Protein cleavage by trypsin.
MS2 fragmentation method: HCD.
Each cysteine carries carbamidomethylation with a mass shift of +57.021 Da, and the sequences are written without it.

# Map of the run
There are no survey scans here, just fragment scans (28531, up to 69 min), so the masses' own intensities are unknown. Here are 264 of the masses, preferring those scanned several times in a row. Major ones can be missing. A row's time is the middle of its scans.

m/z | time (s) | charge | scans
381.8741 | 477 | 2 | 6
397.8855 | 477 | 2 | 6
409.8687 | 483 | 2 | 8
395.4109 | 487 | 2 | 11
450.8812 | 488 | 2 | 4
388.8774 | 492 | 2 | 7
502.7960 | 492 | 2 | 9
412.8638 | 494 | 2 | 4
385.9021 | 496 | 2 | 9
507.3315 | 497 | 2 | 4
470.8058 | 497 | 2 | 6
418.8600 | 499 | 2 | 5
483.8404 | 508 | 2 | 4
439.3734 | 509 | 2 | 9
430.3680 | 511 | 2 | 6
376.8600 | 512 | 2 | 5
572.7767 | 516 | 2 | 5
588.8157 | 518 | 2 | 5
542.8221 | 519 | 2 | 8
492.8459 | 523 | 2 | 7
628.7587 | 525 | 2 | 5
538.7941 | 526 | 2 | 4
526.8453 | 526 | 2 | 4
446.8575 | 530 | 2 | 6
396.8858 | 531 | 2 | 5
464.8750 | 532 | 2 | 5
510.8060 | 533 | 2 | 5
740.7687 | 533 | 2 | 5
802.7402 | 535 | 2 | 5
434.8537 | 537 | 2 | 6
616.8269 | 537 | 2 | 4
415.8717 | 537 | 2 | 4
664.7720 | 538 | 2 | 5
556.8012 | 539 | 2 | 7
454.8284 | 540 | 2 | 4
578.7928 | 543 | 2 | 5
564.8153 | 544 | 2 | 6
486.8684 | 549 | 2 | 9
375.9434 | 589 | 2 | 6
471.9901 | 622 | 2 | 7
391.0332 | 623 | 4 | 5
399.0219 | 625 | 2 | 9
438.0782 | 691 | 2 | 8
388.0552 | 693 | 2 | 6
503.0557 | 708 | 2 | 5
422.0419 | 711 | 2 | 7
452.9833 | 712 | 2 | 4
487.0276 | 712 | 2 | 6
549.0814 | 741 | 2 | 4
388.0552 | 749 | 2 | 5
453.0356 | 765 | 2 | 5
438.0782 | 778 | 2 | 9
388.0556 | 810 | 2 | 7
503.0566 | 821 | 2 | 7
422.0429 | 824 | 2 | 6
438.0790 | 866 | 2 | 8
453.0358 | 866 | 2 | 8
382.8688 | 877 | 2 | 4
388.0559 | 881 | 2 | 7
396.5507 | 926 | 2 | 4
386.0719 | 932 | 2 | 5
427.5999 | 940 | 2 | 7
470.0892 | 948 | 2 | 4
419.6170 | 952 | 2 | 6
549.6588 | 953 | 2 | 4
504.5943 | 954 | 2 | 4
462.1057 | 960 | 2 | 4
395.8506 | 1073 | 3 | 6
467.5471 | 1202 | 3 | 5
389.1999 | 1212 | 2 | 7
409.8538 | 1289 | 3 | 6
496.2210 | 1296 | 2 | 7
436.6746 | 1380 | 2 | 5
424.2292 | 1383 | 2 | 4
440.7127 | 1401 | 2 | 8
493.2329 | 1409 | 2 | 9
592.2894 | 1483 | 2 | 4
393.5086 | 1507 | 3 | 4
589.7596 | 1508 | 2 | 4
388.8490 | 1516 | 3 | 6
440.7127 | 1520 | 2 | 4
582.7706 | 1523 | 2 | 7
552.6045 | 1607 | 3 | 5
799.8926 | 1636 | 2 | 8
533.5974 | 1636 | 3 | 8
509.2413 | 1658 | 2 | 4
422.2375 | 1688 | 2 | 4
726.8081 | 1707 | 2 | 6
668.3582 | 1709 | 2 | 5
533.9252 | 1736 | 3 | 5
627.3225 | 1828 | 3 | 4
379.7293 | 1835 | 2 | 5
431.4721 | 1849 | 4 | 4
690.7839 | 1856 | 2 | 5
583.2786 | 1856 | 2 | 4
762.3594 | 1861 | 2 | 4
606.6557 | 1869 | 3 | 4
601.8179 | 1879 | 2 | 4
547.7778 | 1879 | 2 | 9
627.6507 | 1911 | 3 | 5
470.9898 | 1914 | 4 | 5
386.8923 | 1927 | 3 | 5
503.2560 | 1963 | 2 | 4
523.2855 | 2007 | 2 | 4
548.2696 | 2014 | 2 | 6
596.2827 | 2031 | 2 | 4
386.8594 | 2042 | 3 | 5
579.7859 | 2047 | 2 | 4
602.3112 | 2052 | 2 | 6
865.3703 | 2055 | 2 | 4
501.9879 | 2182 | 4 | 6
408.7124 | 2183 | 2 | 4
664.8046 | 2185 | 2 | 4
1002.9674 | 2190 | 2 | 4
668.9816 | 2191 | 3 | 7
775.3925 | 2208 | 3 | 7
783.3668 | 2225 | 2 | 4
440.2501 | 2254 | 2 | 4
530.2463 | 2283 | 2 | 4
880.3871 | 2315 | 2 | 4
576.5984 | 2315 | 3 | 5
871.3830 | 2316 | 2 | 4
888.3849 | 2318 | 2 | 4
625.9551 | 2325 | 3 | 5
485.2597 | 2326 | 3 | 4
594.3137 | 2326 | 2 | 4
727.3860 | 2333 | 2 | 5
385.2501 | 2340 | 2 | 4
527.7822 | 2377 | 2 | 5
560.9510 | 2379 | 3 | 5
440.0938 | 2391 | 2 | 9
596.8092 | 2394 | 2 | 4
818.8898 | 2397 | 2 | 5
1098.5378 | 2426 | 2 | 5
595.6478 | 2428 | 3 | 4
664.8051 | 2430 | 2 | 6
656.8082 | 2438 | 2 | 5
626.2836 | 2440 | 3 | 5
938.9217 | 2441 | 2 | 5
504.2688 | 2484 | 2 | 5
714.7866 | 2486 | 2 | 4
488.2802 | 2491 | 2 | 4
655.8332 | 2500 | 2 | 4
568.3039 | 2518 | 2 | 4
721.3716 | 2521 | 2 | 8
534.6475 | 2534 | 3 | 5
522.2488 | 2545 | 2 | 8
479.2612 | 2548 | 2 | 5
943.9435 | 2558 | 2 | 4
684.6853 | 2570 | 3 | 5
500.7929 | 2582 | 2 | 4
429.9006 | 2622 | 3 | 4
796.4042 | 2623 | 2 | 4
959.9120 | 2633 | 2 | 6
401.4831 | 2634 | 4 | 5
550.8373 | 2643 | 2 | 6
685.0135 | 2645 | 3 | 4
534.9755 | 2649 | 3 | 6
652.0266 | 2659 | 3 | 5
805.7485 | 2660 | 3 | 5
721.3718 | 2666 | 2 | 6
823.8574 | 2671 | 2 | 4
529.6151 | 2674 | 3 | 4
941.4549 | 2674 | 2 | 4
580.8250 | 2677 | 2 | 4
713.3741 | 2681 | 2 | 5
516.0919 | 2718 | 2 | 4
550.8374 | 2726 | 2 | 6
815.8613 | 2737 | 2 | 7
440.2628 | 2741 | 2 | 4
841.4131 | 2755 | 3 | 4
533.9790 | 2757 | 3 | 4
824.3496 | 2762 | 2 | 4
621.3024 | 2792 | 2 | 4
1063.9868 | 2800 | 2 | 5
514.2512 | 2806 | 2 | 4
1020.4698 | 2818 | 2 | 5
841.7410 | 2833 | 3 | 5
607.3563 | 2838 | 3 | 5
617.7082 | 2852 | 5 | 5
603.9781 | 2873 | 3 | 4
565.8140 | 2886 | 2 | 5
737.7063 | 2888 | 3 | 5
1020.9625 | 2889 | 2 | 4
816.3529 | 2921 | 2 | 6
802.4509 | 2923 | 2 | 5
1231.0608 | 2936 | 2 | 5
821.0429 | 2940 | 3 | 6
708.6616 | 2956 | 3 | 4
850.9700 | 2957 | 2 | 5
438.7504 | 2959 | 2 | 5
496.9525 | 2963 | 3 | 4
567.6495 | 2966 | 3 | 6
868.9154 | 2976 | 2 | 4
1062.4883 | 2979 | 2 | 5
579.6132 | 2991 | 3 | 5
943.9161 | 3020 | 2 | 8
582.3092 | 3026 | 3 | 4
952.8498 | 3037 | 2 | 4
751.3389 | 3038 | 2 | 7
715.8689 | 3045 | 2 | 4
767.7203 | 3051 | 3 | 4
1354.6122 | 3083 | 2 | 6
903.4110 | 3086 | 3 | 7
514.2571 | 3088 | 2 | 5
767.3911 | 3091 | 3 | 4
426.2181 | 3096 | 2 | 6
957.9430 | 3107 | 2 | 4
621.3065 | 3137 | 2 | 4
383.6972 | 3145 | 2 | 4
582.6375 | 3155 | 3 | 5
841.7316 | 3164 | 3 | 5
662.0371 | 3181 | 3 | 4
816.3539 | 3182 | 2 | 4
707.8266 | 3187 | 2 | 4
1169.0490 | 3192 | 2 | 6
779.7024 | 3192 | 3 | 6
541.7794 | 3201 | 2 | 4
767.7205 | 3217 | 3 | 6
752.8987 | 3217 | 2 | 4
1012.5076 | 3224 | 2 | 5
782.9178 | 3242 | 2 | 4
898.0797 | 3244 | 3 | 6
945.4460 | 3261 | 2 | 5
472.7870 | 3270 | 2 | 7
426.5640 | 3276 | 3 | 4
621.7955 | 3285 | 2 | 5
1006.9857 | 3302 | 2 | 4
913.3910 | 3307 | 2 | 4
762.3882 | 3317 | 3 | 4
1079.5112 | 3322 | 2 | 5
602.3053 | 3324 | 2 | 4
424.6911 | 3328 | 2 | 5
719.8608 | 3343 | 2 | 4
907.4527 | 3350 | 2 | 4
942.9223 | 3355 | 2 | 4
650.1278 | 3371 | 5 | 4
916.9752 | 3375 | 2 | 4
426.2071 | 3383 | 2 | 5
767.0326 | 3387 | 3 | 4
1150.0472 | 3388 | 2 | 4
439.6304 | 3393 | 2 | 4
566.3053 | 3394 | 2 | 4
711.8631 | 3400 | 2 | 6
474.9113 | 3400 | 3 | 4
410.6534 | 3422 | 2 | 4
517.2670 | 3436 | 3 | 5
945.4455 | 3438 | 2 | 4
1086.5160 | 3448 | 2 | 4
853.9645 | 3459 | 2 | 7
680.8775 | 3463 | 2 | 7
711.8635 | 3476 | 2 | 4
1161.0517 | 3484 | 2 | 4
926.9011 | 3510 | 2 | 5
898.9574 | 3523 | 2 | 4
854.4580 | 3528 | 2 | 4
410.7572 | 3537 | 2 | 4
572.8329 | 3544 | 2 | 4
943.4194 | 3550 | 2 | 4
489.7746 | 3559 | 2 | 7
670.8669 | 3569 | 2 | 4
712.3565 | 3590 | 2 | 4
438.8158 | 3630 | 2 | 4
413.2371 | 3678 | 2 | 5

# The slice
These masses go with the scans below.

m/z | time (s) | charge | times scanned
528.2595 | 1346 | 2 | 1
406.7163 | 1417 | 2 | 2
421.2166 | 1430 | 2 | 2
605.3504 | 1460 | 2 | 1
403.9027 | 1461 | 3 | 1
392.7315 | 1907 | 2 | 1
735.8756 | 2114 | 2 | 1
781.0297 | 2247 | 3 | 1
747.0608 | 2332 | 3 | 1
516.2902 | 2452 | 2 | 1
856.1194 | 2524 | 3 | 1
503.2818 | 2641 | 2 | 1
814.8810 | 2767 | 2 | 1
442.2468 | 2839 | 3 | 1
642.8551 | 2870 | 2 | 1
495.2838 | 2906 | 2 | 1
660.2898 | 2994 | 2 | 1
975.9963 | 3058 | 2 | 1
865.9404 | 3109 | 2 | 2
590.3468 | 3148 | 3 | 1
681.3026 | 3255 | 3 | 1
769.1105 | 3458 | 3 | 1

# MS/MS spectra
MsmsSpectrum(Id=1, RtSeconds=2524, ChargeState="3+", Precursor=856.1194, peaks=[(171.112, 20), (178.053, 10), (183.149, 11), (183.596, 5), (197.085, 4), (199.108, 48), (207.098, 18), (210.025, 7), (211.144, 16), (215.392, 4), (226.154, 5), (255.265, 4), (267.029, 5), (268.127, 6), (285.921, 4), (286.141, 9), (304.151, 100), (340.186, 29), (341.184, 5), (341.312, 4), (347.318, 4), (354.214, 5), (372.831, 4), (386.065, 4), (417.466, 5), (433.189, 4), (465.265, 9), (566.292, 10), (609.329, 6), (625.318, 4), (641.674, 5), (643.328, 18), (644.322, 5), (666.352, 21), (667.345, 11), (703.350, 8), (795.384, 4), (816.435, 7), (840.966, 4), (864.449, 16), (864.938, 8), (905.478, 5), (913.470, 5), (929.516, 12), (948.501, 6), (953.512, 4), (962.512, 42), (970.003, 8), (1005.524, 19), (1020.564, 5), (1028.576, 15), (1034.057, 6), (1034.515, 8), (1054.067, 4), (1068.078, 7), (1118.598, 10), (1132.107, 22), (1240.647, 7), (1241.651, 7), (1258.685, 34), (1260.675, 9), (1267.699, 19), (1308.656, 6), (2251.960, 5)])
Proposed sequence: KPQPDHILVTEPKDEPVPLEPTS, high
Fragment matches: 171.112 (int. PT-CO) | 183.149 (int. PL-CO) | 199.108 (int. PT) | 207.098 (y2) | 211.144 (int. PL) | 226.154 (b2) | 286.141 (y3-H2O) | 304.151 (y3) | 340.186 (int. PLE) | 354.214 (b3) | 433.189 (y4) | 465.265 (b8 2+) | 566.292 (b5) | 625.318 (y6-H2O) | 643.328 (y6) | 703.350 (b6) | 816.435 (b7) | 864.449 (b15 2+) | 929.516 (b8) | 953.512 (b17-H2O 2+) | 962.512 (b17 2+) | 1028.576 (b9) | 1132.107 (b20 2+) | 1241.651 (b11-NH3) | 1258.685 (b11) | 1308.656 (y12)

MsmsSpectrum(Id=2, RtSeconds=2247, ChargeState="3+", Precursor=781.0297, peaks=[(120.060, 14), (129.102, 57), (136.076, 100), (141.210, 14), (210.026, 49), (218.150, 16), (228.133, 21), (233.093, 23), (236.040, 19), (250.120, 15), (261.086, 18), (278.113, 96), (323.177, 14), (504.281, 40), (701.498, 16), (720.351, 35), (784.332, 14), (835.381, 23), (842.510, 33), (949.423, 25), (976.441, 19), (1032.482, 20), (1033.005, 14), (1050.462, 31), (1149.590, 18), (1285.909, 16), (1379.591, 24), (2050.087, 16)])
Proposed sequence: YNLNELSKEEATNDSEGTQAK, fairly high
Fragment matches: 129.102 (y1-H2O) | 136.076 (immonium Y) | 218.150 (y2) | 228.133 (int. NL) | 250.120 (a2) | 261.086 (b2-NH3) | 278.113 (b2) | 504.281 (y5) | 720.351 (y7) | 835.381 (y8) | 949.423 (y9) | 1032.482 (y19 2+) | 1050.462 (y10) | 1379.591 (y13)

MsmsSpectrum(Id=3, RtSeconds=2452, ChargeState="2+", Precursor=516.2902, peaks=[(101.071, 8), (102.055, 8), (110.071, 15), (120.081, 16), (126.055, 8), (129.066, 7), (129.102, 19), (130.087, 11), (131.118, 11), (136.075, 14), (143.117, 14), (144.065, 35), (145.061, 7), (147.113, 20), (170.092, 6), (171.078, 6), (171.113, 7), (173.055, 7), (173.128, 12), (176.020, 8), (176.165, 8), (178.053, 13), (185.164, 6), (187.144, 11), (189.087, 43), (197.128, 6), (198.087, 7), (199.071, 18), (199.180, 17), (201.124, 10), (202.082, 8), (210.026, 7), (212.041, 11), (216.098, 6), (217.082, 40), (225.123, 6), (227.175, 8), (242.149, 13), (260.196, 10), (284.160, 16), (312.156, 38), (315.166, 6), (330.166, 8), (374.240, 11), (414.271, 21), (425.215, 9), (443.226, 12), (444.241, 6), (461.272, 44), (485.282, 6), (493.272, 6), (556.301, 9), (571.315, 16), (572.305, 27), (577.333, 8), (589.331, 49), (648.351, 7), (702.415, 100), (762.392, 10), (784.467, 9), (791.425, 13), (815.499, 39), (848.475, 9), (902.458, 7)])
Proposed sequence: DTILQSNLK, high
Fragment matches: 101.071 (immonium Q) | 129.102 (y1-H2O) | 130.087 (y1-NH3) | 147.113 (y1) | 189.087 (a2) | 198.087 (int. QS-H2O) | 199.071 (b2-H2O) | 199.180 (int. IL-CO) | 202.082 (int. SN) | 216.098 (int. QS) | 217.082 (b2) | 227.175 (int. IL) | 242.149 (int. LQ) | 260.196 (y2) | 312.156 (b3-H2O) | 315.166 (int. SNL) | 330.166 (b3) | 374.240 (y3) | 443.226 (int. LQSN) | 444.241 (y4-NH3) | 461.272 (y4) | 571.315 (b5) | 572.305 (y5-NH3) | 589.331 (y5) | 702.415 (y6) | 815.499 (y7)

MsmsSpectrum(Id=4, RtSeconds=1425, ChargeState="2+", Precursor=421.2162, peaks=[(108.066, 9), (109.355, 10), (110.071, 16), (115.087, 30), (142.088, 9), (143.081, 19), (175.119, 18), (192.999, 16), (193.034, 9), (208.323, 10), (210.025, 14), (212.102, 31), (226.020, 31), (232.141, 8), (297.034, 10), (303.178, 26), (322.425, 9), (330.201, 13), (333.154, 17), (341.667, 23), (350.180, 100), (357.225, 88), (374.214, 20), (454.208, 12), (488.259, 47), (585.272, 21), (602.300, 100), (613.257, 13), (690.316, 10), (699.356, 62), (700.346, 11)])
Proposed sequence: AAPNNAAGR, high
Fragment matches: 115.087 (a2) | 143.081 (b2) | 175.119 (y1) | 212.102 (int. PN) | 232.141 (y2) | 303.178 (y3) | 341.667 (y7-NH3 2+) | 350.180 (y7 2+) | 374.214 (y4) | 488.259 (y5) | 585.272 (y6-NH3) | 602.300 (y6) | 699.356 (y7)

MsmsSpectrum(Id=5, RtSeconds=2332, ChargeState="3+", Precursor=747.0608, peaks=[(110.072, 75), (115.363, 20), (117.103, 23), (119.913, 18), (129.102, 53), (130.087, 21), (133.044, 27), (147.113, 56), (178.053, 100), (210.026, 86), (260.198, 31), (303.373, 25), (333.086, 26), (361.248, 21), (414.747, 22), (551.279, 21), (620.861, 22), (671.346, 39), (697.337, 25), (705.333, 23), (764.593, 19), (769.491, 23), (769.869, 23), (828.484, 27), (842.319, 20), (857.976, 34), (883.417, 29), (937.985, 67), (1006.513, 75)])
Proposed sequence: VQHCFNRPITSAPGAELTLK, fairly high
Fragment matches: 110.072 (immonium H) | 129.102 (y1-H2O) | 130.087 (y1-NH3) | 133.044 (immonium C(cam)) | 147.113 (y1) | 260.198 (y2) | 361.248 (y3) | 414.747 (y8 2+) | 671.346 (y18 3+) | 697.337 (b12-H2O 2+) | 828.484 (y8) | 857.976 (y16 2+) | 883.417 (b16 2+) | 937.985 (y17 2+) | 1006.513 (y18 2+)

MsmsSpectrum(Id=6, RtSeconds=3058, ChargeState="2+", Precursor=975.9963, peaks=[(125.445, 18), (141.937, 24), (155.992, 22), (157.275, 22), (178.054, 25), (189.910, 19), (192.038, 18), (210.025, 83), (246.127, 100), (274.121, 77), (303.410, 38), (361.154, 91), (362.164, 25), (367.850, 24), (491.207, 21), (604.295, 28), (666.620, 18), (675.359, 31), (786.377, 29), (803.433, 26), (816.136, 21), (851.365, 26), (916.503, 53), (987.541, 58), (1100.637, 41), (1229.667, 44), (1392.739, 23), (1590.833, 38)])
Proposed sequence: CLSPTYELAIQTGEVAAK, high
Fragment matches: 246.127 (a2) | 274.121 (b2) | 361.154 (b3) | 604.295 (int. PTYEL) | 675.359 (y7) | 803.433 (y8) | 851.365 (b7) | 916.503 (y9) | 987.541 (y10) | 1100.637 (y11) | 1229.667 (y12) | 1392.739 (y13) | 1590.833 (y15)

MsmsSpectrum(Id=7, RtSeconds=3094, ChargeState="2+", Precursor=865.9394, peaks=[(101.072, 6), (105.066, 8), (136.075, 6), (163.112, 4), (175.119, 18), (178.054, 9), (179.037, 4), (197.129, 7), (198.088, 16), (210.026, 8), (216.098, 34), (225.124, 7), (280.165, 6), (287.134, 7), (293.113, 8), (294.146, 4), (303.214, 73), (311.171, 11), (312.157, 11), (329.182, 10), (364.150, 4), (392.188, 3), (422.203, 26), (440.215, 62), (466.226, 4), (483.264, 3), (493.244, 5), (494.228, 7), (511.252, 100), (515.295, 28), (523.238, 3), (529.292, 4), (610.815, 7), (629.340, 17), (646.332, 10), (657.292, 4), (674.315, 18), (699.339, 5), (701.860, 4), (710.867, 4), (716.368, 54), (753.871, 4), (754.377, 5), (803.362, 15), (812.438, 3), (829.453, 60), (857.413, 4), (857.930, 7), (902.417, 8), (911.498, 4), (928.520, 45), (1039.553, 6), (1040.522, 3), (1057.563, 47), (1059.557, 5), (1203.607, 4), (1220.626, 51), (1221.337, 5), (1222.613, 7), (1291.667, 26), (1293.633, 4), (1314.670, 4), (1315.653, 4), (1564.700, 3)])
Proposed sequence: (pyro)-QISQAYEVLSNPDKR, high
Fragment matches: 101.072 (immonium Q) | 136.075 (immonium Y) | 175.119 (y1) | 197.129 (a2) | 198.088 (int. SQ-H2O) | 216.098 (int. SQ) | 225.124 (b2) | 287.134 (int. SQA) | 293.113 (int. YE) | 294.146 (b3-H2O) | 303.214 (y2) | 311.171 (int. ISQ-H2O) | 312.157 (b3) | 329.182 (int. ISQ) | 364.150 (int. AYE) | 422.203 (b4-H2O) | 440.215 (b4) | 493.244 (b5-H2O) | 494.228 (b5-NH3) | 511.252 (b5) | 515.295 (y4) | 529.292 (y9 2+) | 610.815 (y10 2+) | 629.340 (y5) | 646.332 (y11 2+) | 657.292 (b6-NH3) | 674.315 (b6) | 699.339 (y6-NH3) | 701.860 (y12-NH3 2+) | 716.368 (y6) | 803.362 (b7) | 812.438 (y7-NH3) | 829.453 (y7) | 902.417 (b8) | 911.498 (y8-NH3) | 928.520 (y8) | 1039.553 (y9-H2O) | 1057.563 (y9) | 1203.607 (y10-NH3) | 1220.626 (y10) | 1291.667 (y11)

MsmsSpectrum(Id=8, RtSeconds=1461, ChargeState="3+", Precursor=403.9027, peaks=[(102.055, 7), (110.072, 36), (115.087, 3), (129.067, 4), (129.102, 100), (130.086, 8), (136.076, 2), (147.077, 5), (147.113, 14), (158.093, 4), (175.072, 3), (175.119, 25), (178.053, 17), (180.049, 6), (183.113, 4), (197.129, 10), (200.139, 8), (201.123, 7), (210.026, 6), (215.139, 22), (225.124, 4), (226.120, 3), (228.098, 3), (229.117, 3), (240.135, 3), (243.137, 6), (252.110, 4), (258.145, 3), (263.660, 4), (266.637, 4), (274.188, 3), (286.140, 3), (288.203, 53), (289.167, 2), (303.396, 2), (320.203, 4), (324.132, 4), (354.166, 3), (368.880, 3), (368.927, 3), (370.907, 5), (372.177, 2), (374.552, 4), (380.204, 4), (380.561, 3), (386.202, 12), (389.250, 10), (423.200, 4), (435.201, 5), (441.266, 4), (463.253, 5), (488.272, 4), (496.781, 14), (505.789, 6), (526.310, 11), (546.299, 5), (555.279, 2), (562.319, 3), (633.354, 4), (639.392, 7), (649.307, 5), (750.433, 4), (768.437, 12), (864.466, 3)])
Proposed sequence: AKEIELHNKK, high
Fragment matches: 102.055 (immonium E) | 110.072 (immonium H) | 129.102 (y1-H2O) | 130.086 (y1-NH3) | 147.113 (y1) | 183.113 (b2-NH3) | 200.139 (b2) | 263.660 (y4 2+) | 320.203 (y5 2+) | 354.166 (int. EIE-H2O) | 372.177 (int. EIE) | 380.204 (int. HNK) | 389.250 (y3) | 441.266 (y7 2+) | 496.781 (y8-H2O 2+) | 505.789 (y8 2+) | 526.310 (y4) | 639.392 (y5) | 750.433 (y6-H2O) | 768.437 (y6)

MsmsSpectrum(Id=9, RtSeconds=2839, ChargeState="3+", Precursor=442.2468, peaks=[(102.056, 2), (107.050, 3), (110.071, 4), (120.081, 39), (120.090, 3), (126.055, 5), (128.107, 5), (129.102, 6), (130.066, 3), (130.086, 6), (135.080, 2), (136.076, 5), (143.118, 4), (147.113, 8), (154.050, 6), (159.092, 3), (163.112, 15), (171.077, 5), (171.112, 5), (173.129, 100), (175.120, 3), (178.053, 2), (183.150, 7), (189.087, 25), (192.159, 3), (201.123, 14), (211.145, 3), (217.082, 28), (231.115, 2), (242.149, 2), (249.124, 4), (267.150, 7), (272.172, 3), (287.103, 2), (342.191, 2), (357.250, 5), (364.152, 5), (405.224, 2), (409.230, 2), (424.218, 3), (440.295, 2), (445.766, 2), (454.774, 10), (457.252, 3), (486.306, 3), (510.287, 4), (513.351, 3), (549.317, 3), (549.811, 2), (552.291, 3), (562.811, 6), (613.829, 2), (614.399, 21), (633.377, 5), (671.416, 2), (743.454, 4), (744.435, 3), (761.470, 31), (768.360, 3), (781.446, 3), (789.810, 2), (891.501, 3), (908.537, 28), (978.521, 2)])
Proposed sequence: SLSEFFTRPLK, high
Fragment matches: 102.056 (immonium E) | 120.081 (immonium F) | 129.102 (y1-H2O) | 130.086 (y1-NH3) | 147.113 (y1) | 173.129 (a2) | 183.150 (int. PL-CO) | 189.087 (int. SE-CO) | 201.123 (b2) | 211.145 (int. PL) | 217.082 (int. SE) | 231.115 (int. FT-H2O) | 249.124 (int. FT) | 357.250 (y3) | 364.152 (int. SEF) | 405.224 (int. FTR) | 445.766 (y7-H2O 2+) | 454.774 (y7 2+) | 510.287 (y8-H2O 2+) | 513.351 (y4) | 552.291 (int. FFTR) | 562.811 (y9 2+) | 614.399 (y5) | 743.454 (y6-H2O) | 744.435 (y6-NH3) | 761.470 (y6) | 908.537 (y7)

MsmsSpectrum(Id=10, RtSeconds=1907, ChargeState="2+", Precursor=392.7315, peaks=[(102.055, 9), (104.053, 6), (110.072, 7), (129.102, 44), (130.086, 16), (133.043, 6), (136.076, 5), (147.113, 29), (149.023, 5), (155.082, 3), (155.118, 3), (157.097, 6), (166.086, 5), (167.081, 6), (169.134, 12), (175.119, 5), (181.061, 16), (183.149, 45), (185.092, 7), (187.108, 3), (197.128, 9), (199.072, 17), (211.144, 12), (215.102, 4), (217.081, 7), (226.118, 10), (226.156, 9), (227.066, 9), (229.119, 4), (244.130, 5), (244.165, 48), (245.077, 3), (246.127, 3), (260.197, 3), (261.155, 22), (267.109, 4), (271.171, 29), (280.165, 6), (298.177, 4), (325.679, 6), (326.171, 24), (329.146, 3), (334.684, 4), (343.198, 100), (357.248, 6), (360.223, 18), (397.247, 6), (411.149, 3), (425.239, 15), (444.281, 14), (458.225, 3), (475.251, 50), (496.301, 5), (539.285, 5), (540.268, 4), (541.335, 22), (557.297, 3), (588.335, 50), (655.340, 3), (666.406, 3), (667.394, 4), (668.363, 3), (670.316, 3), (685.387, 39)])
Proposed sequence: VPIDVNK, high
Fragment matches: 129.102 (y1-H2O) | 130.086 (y1-NH3) | 147.113 (y1) | 169.134 (a2) | 183.149 (int. PI-CO) | 187.108 (int. DV-CO) | 197.128 (b2) | 211.144 (int. PI) | 215.102 (int. DV) | 229.119 (int. ID) | 244.130 (y2-NH3) | 261.155 (y2) | 326.171 (int. PID) | 329.146 (int. DVN) | 334.684 (y6-NH3 2+) | 343.198 (y6 2+) | 360.223 (y3) | 397.247 (a4) | 425.239 (b4) | 458.225 (y4-NH3) | 475.251 (y4) | 539.285 (int. PIDVN) | 588.335 (y5) | 668.363 (y6-NH3) | 685.387 (y6)

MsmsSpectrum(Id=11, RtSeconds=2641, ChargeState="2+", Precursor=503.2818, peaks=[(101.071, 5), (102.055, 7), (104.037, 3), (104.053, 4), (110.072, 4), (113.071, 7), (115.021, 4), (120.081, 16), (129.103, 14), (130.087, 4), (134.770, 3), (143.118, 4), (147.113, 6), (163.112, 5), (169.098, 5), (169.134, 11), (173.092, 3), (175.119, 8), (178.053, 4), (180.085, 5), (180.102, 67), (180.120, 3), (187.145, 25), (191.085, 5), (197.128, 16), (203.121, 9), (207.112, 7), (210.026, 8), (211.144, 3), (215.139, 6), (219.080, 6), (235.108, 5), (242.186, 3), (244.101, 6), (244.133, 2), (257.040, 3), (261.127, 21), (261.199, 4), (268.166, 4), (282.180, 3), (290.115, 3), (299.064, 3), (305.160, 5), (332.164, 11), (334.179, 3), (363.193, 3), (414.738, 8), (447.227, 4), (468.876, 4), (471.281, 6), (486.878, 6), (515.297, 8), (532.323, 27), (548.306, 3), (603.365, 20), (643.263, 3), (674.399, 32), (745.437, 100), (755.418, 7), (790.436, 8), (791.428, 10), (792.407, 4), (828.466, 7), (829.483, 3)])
Proposed sequence: LM(ox)AAAPLFR, high
Fragment matches: 104.053 (immonium M) | 120.081 (immonium F) | 169.098 (int. AP) | 175.119 (y1) | 191.085 (int. M(ox)A-CO) | 197.128 (b2-CH4SO) | 211.144 (int. PL) | 219.080 (int. M(ox)A) | 261.127 (b2) | 268.166 (b3-CH4SO) | 282.180 (int. APL) | 290.115 (int. M(ox)AA) | 305.160 (y2-NH3) | 332.164 (b3) | 471.281 (prec-CH4SO 2+) | 515.297 (y4-NH3) | 532.323 (y4) | 603.365 (y5) | 674.399 (y6) | 745.437 (y7)

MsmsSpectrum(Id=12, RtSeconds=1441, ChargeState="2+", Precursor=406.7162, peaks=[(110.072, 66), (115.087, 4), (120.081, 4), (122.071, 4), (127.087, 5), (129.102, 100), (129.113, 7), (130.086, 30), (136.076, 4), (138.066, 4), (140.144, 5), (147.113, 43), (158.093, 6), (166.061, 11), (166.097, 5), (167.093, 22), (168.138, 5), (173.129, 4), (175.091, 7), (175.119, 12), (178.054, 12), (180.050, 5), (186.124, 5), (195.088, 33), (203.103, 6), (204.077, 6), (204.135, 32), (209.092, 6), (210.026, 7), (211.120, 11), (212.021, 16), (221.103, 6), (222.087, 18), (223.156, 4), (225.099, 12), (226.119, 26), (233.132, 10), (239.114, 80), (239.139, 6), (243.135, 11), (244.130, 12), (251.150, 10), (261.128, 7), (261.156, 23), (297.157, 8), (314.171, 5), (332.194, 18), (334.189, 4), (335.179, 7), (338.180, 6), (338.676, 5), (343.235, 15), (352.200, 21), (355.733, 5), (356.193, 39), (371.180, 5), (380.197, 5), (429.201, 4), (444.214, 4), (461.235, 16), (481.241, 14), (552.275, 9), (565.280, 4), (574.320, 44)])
Proposed sequence: THLEANK, high
Fragment matches: 110.072 (immonium H) | 129.102 (y1-H2O) | 130.086 (y1-NH3) | 147.113 (y1) | 211.120 (a2) | 221.103 (b2-H2O) | 223.156 (int. HL-CO) | 239.114 (b2) | 243.135 (int. LE) | 244.130 (y2-NH3) | 251.150 (int. HL) | 261.156 (y2) | 314.171 (int. LEA) | 332.194 (y3) | 334.189 (b3-H2O) | 352.200 (b3) | 356.193 (y6 2+) | 444.214 (y4-NH3) | 461.235 (y4) | 481.241 (b4) | 552.275 (b5) | 574.320 (y5)

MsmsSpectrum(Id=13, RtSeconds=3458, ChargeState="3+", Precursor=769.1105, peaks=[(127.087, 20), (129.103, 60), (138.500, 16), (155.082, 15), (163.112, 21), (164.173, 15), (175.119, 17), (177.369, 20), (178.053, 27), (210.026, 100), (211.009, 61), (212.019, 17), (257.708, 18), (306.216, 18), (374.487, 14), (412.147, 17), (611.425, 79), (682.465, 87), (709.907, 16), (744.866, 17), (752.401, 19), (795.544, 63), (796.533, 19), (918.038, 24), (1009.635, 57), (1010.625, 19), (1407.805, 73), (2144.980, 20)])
Proposed sequence: GPNTTISVKPDSVDVLAPILLR, fairly high
Fragment matches: 127.087 (a2) | 155.082 (b2) | 175.119 (y1) | 306.216 (y5 2+) | 611.425 (y5) | 682.465 (y6) | 752.401 (b8-H2O) | 795.544 (y7) | 918.038 (y17 2+) | 1009.635 (y9) | 1407.805 (y13)

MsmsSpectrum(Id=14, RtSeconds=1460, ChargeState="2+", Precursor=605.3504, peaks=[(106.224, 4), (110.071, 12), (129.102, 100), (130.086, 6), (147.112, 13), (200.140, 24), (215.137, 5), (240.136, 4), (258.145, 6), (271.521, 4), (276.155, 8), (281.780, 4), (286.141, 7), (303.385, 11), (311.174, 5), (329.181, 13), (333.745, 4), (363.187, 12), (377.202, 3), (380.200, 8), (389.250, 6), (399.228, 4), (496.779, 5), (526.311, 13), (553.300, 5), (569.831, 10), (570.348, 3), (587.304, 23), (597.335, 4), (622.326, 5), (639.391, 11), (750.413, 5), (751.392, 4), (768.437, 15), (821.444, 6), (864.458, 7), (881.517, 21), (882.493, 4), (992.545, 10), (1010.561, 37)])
Same neutral mass as scan 8, in a different charge state and at about the same time. The peaks in common include scan 8's b2, y1, y3, y4, y5 and y6.
Proposed sequence: AKEIELHNKK, high
Fragment matches: 110.071 (immonium H) | 129.102 (y1-H2O) | 130.086 (y1-NH3) | 147.112 (y1) | 200.140 (b2) | 240.136 (int. KE-H2O) | 258.145 (int. KE) | 311.174 (b3-H2O) | 329.181 (b3) | 389.250 (y3) | 496.779 (y8-H2O 2+) | 526.311 (y4) | 553.300 (b5-H2O) | 569.831 (y9 2+) | 639.391 (y5) | 768.437 (y6) | 821.444 (b7) | 881.517 (y7) | 992.545 (y8-H2O) | 1010.561 (y8)

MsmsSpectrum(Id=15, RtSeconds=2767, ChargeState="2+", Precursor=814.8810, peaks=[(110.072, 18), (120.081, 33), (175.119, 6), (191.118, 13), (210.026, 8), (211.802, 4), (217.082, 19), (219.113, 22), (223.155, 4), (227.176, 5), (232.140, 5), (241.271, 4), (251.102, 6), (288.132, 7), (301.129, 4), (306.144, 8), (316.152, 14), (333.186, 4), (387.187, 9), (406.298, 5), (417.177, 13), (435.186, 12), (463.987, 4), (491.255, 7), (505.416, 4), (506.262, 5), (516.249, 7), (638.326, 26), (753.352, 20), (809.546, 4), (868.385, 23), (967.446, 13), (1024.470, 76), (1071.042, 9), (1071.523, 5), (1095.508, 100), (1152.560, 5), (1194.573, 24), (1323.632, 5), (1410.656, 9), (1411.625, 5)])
Proposed sequence: FASEVAGVDDFGTTGR, high
Fragment matches: 120.081 (immonium F) | 175.119 (y1) | 191.118 (a2) | 217.082 (int. SE) | 219.113 (b2) | 232.140 (y2) | 288.132 (b3-H2O) | 306.144 (b3) | 316.152 (int. SEV) | 333.186 (y3) | 387.187 (int. ASEV) | 417.177 (b4-H2O) | 435.186 (b4) | 491.255 (y5) | 516.249 (b5-H2O) | 638.326 (y6) | 753.352 (y7) | 868.385 (y8) | 967.446 (y9) | 1024.470 (y10) | 1095.508 (y11) | 1194.573 (y12) | 1323.632 (y13) | 1410.656 (y14)

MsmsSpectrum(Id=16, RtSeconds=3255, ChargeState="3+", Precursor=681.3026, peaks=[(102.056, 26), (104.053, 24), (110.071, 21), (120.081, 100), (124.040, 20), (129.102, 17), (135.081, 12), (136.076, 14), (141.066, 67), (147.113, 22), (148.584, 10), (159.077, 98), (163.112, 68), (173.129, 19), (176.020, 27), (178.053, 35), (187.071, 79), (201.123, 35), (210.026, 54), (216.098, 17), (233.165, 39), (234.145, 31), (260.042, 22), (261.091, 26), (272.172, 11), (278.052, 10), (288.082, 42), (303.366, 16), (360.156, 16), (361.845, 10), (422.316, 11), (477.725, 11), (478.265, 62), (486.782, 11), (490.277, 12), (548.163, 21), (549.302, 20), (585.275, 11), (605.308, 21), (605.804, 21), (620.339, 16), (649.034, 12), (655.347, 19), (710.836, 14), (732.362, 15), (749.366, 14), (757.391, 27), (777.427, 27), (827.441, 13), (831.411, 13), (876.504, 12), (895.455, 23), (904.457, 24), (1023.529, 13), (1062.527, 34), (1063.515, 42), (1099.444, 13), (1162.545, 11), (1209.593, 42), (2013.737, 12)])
Proposed sequence: GEDGDMEVFSAFHAAPFSK, high
Fragment matches: 102.056 (immonium E) | 104.053 (immonium M) | 110.071 (immonium H) | 120.081 (immonium F) | 129.102 (y1-H2O) | 147.113 (y1) | 159.077 (a2) | 187.071 (b2) | 234.145 (y2) | 261.091 (int. ME) | 288.082 (int. DGD) | 360.156 (int. MEV) | 478.265 (y4) | 549.302 (y5) | 605.308 (y11 2+) | 605.804 (y11 2+ iso1) | 620.339 (y6) | 710.836 (y13-NH3 2+) | 757.391 (y7) | 904.457 (y8) | 1062.527 (y10) | 1209.593 (y11)

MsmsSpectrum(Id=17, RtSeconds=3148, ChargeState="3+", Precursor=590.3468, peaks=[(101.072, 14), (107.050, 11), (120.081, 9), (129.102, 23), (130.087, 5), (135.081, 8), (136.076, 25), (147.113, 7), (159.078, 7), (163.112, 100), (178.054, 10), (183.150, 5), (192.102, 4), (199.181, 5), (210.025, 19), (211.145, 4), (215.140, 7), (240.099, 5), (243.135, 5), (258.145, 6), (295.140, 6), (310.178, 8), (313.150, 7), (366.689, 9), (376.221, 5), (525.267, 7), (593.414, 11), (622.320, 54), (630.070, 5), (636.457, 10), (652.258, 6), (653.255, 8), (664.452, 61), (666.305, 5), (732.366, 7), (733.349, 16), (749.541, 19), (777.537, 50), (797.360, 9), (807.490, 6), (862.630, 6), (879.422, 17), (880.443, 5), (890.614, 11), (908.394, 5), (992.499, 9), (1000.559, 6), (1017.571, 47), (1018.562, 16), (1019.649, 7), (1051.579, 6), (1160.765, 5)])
Proposed sequence: LRPLLAILEQPSQYK, high
Fragment matches: 101.072 (immonium Q) | 129.102 (y1-H2O) | 130.087 (y1-NH3) | 136.076 (immonium Y) | 147.113 (y1) | 183.150 (int. PL-CO) | 211.145 (int. PL) | 215.140 (int. LE-CO) | 243.135 (int. LE) | 295.140 (int. QPS-H2O) | 310.178 (y2) | 313.150 (int. QPS) | 366.689 (y6-H2O 2+) | 525.267 (y4) | 593.414 (b5) | 622.320 (y5) | 636.457 (a6) | 664.452 (b6) | 732.366 (y6-H2O) | 733.349 (y6-NH3) | 749.541 (a7) | 777.537 (b7) | 862.630 (a8) | 879.422 (y7) | 890.614 (b8) | 992.499 (y8)

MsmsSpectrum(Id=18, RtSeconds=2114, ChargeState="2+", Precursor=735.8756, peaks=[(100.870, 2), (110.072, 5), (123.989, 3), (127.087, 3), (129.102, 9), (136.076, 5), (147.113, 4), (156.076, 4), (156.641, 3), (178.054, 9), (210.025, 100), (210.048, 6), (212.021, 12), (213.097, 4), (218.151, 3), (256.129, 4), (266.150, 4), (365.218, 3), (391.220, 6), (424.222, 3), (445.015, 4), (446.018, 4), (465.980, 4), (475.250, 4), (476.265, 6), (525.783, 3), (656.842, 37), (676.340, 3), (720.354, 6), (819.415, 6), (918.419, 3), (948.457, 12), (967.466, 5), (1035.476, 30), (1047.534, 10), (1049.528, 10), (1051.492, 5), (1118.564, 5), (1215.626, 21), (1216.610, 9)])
Proposed sequence: TGPPAVEVSSAEQAK, high
Fragment matches: 129.102 (y1-H2O) | 147.113 (y1) | 218.151 (y2) | 256.129 (b3) | 266.150 (int. PPA) | 365.218 (int. PPAV) | 424.222 (b5) | 475.250 (y4) | 656.842 (y13 2+) | 676.340 (y14-H2O 2+) | 720.354 (y7) | 819.415 (y8) | 948.457 (y9) | 1047.534 (y10) | 1118.564 (y11) | 1215.626 (y12)

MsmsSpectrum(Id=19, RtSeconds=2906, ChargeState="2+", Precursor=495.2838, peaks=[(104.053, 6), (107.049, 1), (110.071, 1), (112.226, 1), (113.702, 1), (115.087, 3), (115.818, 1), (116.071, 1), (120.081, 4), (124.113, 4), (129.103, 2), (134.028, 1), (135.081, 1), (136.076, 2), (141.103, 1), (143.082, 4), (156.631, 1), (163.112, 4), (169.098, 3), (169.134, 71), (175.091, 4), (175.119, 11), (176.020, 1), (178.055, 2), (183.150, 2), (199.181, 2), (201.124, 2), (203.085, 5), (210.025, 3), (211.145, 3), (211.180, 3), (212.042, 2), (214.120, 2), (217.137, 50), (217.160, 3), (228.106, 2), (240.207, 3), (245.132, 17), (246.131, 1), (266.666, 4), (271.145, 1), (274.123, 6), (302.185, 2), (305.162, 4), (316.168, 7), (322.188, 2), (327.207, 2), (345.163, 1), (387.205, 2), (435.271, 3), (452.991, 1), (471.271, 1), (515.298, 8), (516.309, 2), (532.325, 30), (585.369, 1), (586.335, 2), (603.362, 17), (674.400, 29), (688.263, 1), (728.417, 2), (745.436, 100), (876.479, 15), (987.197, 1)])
Against scan 11, the neutral mass is about 16.00 Da lighter. The peaks in common include scan 11's y1, y4, y5, y6 and y7. Shifted by that mass: that scan's b2 to 245.132, b3 to 316.168.
Proposed sequence: LMAAAPLFR, high
Fragment matches: 104.053 (immonium M) | 115.087 (int. AA-CO) | 120.081 (immonium F) | 141.103 (int. AP-CO) | 143.082 (int. AA) | 169.098 (int. AP) | 175.091 (int. MA-CO) | 175.119 (y1) | 183.150 (int. PL-CO) | 203.085 (int. MA) | 211.145 (int. PL) | 214.120 (int. AAA) | 217.137 (a2) | 245.132 (b2) | 266.666 (y4 2+) | 274.123 (int. MAA) | 302.185 (y5 2+) | 305.162 (y2-NH3) | 316.168 (b3) | 322.188 (y2) | 387.205 (b4) | 435.271 (y3) | 515.298 (y4-NH3) | 532.325 (y4) | 586.335 (y5-NH3) | 603.362 (y5) | 674.400 (y6) | 728.417 (y7-NH3) | 745.436 (y7) | 876.479 (y8)

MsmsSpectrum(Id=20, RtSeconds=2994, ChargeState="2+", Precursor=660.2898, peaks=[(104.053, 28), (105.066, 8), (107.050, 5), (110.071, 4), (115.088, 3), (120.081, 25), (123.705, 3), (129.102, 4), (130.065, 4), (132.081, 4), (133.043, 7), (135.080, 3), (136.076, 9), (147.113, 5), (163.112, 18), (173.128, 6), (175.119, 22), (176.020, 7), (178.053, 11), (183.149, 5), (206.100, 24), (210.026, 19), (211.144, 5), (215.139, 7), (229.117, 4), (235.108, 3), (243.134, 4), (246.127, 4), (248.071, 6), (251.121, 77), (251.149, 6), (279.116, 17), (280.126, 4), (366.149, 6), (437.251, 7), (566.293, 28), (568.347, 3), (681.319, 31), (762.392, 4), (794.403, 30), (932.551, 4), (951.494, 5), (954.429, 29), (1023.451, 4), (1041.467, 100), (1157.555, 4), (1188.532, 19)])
Proposed sequence: MFSCLDEYVR, high
Fragment matches: 104.053 (immonium M) | 120.081 (immonium F) | 133.043 (immonium C(cam)) | 136.076 (immonium Y) | 175.119 (y1) | 229.117 (int. LD) | 235.108 (int. FS) | 248.071 (int. SC) | 251.121 (a2) | 279.116 (b2) | 366.149 (b3) | 437.251 (y3) | 566.293 (y4) | 681.319 (y5) | 794.403 (y6) | 954.429 (y7) | 1023.451 (y8-H2O) | 1041.467 (y8) | 1188.532 (y9)

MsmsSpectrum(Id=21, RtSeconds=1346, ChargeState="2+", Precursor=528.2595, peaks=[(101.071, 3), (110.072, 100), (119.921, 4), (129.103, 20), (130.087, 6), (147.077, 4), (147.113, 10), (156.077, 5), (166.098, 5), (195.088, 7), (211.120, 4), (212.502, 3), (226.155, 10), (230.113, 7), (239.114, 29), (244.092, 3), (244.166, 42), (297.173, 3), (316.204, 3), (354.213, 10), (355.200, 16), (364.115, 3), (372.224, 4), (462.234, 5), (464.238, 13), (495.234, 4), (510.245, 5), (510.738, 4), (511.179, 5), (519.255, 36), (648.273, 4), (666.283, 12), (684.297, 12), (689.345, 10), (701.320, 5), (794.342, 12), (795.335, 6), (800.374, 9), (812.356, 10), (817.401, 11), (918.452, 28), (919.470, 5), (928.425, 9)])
Proposed sequence: HTQTTDQPK, high
Fragment matches: 101.071 (immonium Q) | 110.072 (immonium H) | 129.103 (y1-H2O) | 130.087 (y1-NH3) | 147.113 (y1) | 211.120 (a2) | 226.155 (y2-H2O) | 230.113 (int. TQ) | 239.114 (b2) | 244.092 (int. DQ) | 244.166 (y2) | 354.213 (y3-H2O) | 355.200 (y3-NH3) | 372.224 (y3) | 519.255 (prec-H2O 2+) | 666.283 (b6-H2O) | 684.297 (b6) | 689.345 (y6) | 794.342 (b7-H2O) | 795.335 (b7-NH3) | 800.374 (y7-NH3) | 812.356 (b7) | 817.401 (y7) | 918.452 (y8)

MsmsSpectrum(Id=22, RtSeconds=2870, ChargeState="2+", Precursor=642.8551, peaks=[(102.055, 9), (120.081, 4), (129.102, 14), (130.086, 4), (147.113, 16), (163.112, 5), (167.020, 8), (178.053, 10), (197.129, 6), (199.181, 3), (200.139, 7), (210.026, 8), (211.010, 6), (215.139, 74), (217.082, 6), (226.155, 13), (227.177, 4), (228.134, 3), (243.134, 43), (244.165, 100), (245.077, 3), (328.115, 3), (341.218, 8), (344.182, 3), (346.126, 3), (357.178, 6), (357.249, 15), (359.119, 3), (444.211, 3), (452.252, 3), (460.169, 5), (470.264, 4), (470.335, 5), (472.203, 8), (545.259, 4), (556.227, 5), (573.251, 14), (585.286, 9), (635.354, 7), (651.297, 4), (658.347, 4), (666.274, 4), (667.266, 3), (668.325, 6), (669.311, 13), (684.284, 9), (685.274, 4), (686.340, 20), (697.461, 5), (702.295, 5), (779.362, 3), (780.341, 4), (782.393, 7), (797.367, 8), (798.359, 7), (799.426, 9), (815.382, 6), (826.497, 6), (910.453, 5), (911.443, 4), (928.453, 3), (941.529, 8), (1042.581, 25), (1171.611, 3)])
Proposed sequence: LETDENLLIPK, high
Fragment matches: 102.055 (immonium E) | 129.102 (y1-H2O) | 130.086 (y1-NH3) | 147.113 (y1) | 199.181 (int. LL-CO) | 200.139 (int. NL-CO) | 215.139 (a2) | 217.082 (int. TD) | 226.155 (y2-H2O) | 227.177 (int. LL) | 228.134 (int. NL) | 243.134 (b2) | 244.165 (y2) | 245.077 (int. DE) | 328.115 (int. ETD-H2O) | 341.218 (int. NLL) | 344.182 (b3) | 346.126 (int. ETD) | 357.178 (int. ENL) | 357.249 (y3) | 359.119 (int. DEN) | 460.169 (int. TDEN) | 470.264 (int. ENLL) | 470.335 (y4) | 472.203 (int. DENL) | 684.284 (b6-H2O) | 685.274 (b6-NH3) | 697.461 (y6) | 702.295 (b6) | 797.367 (b7-H2O) | 798.359 (b7-NH3) | 815.382 (b7) | 826.497 (y7) | 910.453 (b8-H2O) | 911.443 (b8-NH3) | 928.453 (b8) | 941.529 (y8) | 1042.581 (y9) | 1171.611 (y10)

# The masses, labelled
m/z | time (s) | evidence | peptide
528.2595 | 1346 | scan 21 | HTQTTDQPK
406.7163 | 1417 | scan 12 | THLEANK
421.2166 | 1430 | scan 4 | AAPNNAAGR
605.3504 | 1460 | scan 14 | AKEIELHNKK
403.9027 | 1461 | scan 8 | AKEIELHNKK
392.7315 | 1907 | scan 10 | VPIDVNK
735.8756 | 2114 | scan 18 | TGPPAVEVSSAEQAK
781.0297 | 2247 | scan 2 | YNLNELSKEEATNDSEGTQAK
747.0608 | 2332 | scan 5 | VQHCFNRPITSAPGAELTLK
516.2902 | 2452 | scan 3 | DTILQSNLK
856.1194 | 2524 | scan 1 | KPQPDHILVTEPKDEPVPLEPTS
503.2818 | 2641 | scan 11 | LM(ox)AAAPLFR
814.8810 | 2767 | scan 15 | FASEVAGVDDFGTTGR
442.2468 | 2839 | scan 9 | SLSEFFTRPLK
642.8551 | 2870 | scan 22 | LETDENLLIPK
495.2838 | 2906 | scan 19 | LMAAAPLFR
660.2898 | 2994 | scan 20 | MFSCLDEYVR
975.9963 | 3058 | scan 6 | CLSPTYELAIQTGEVAAK
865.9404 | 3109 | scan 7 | (pyro)-QISQAYEVLSNPDKR
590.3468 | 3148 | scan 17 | LRPLLAILEQPSQYK
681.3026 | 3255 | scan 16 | GEDGDMEVFSAFHAAPFSK
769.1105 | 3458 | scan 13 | GPNTTISVKPDSVDVLAPILLR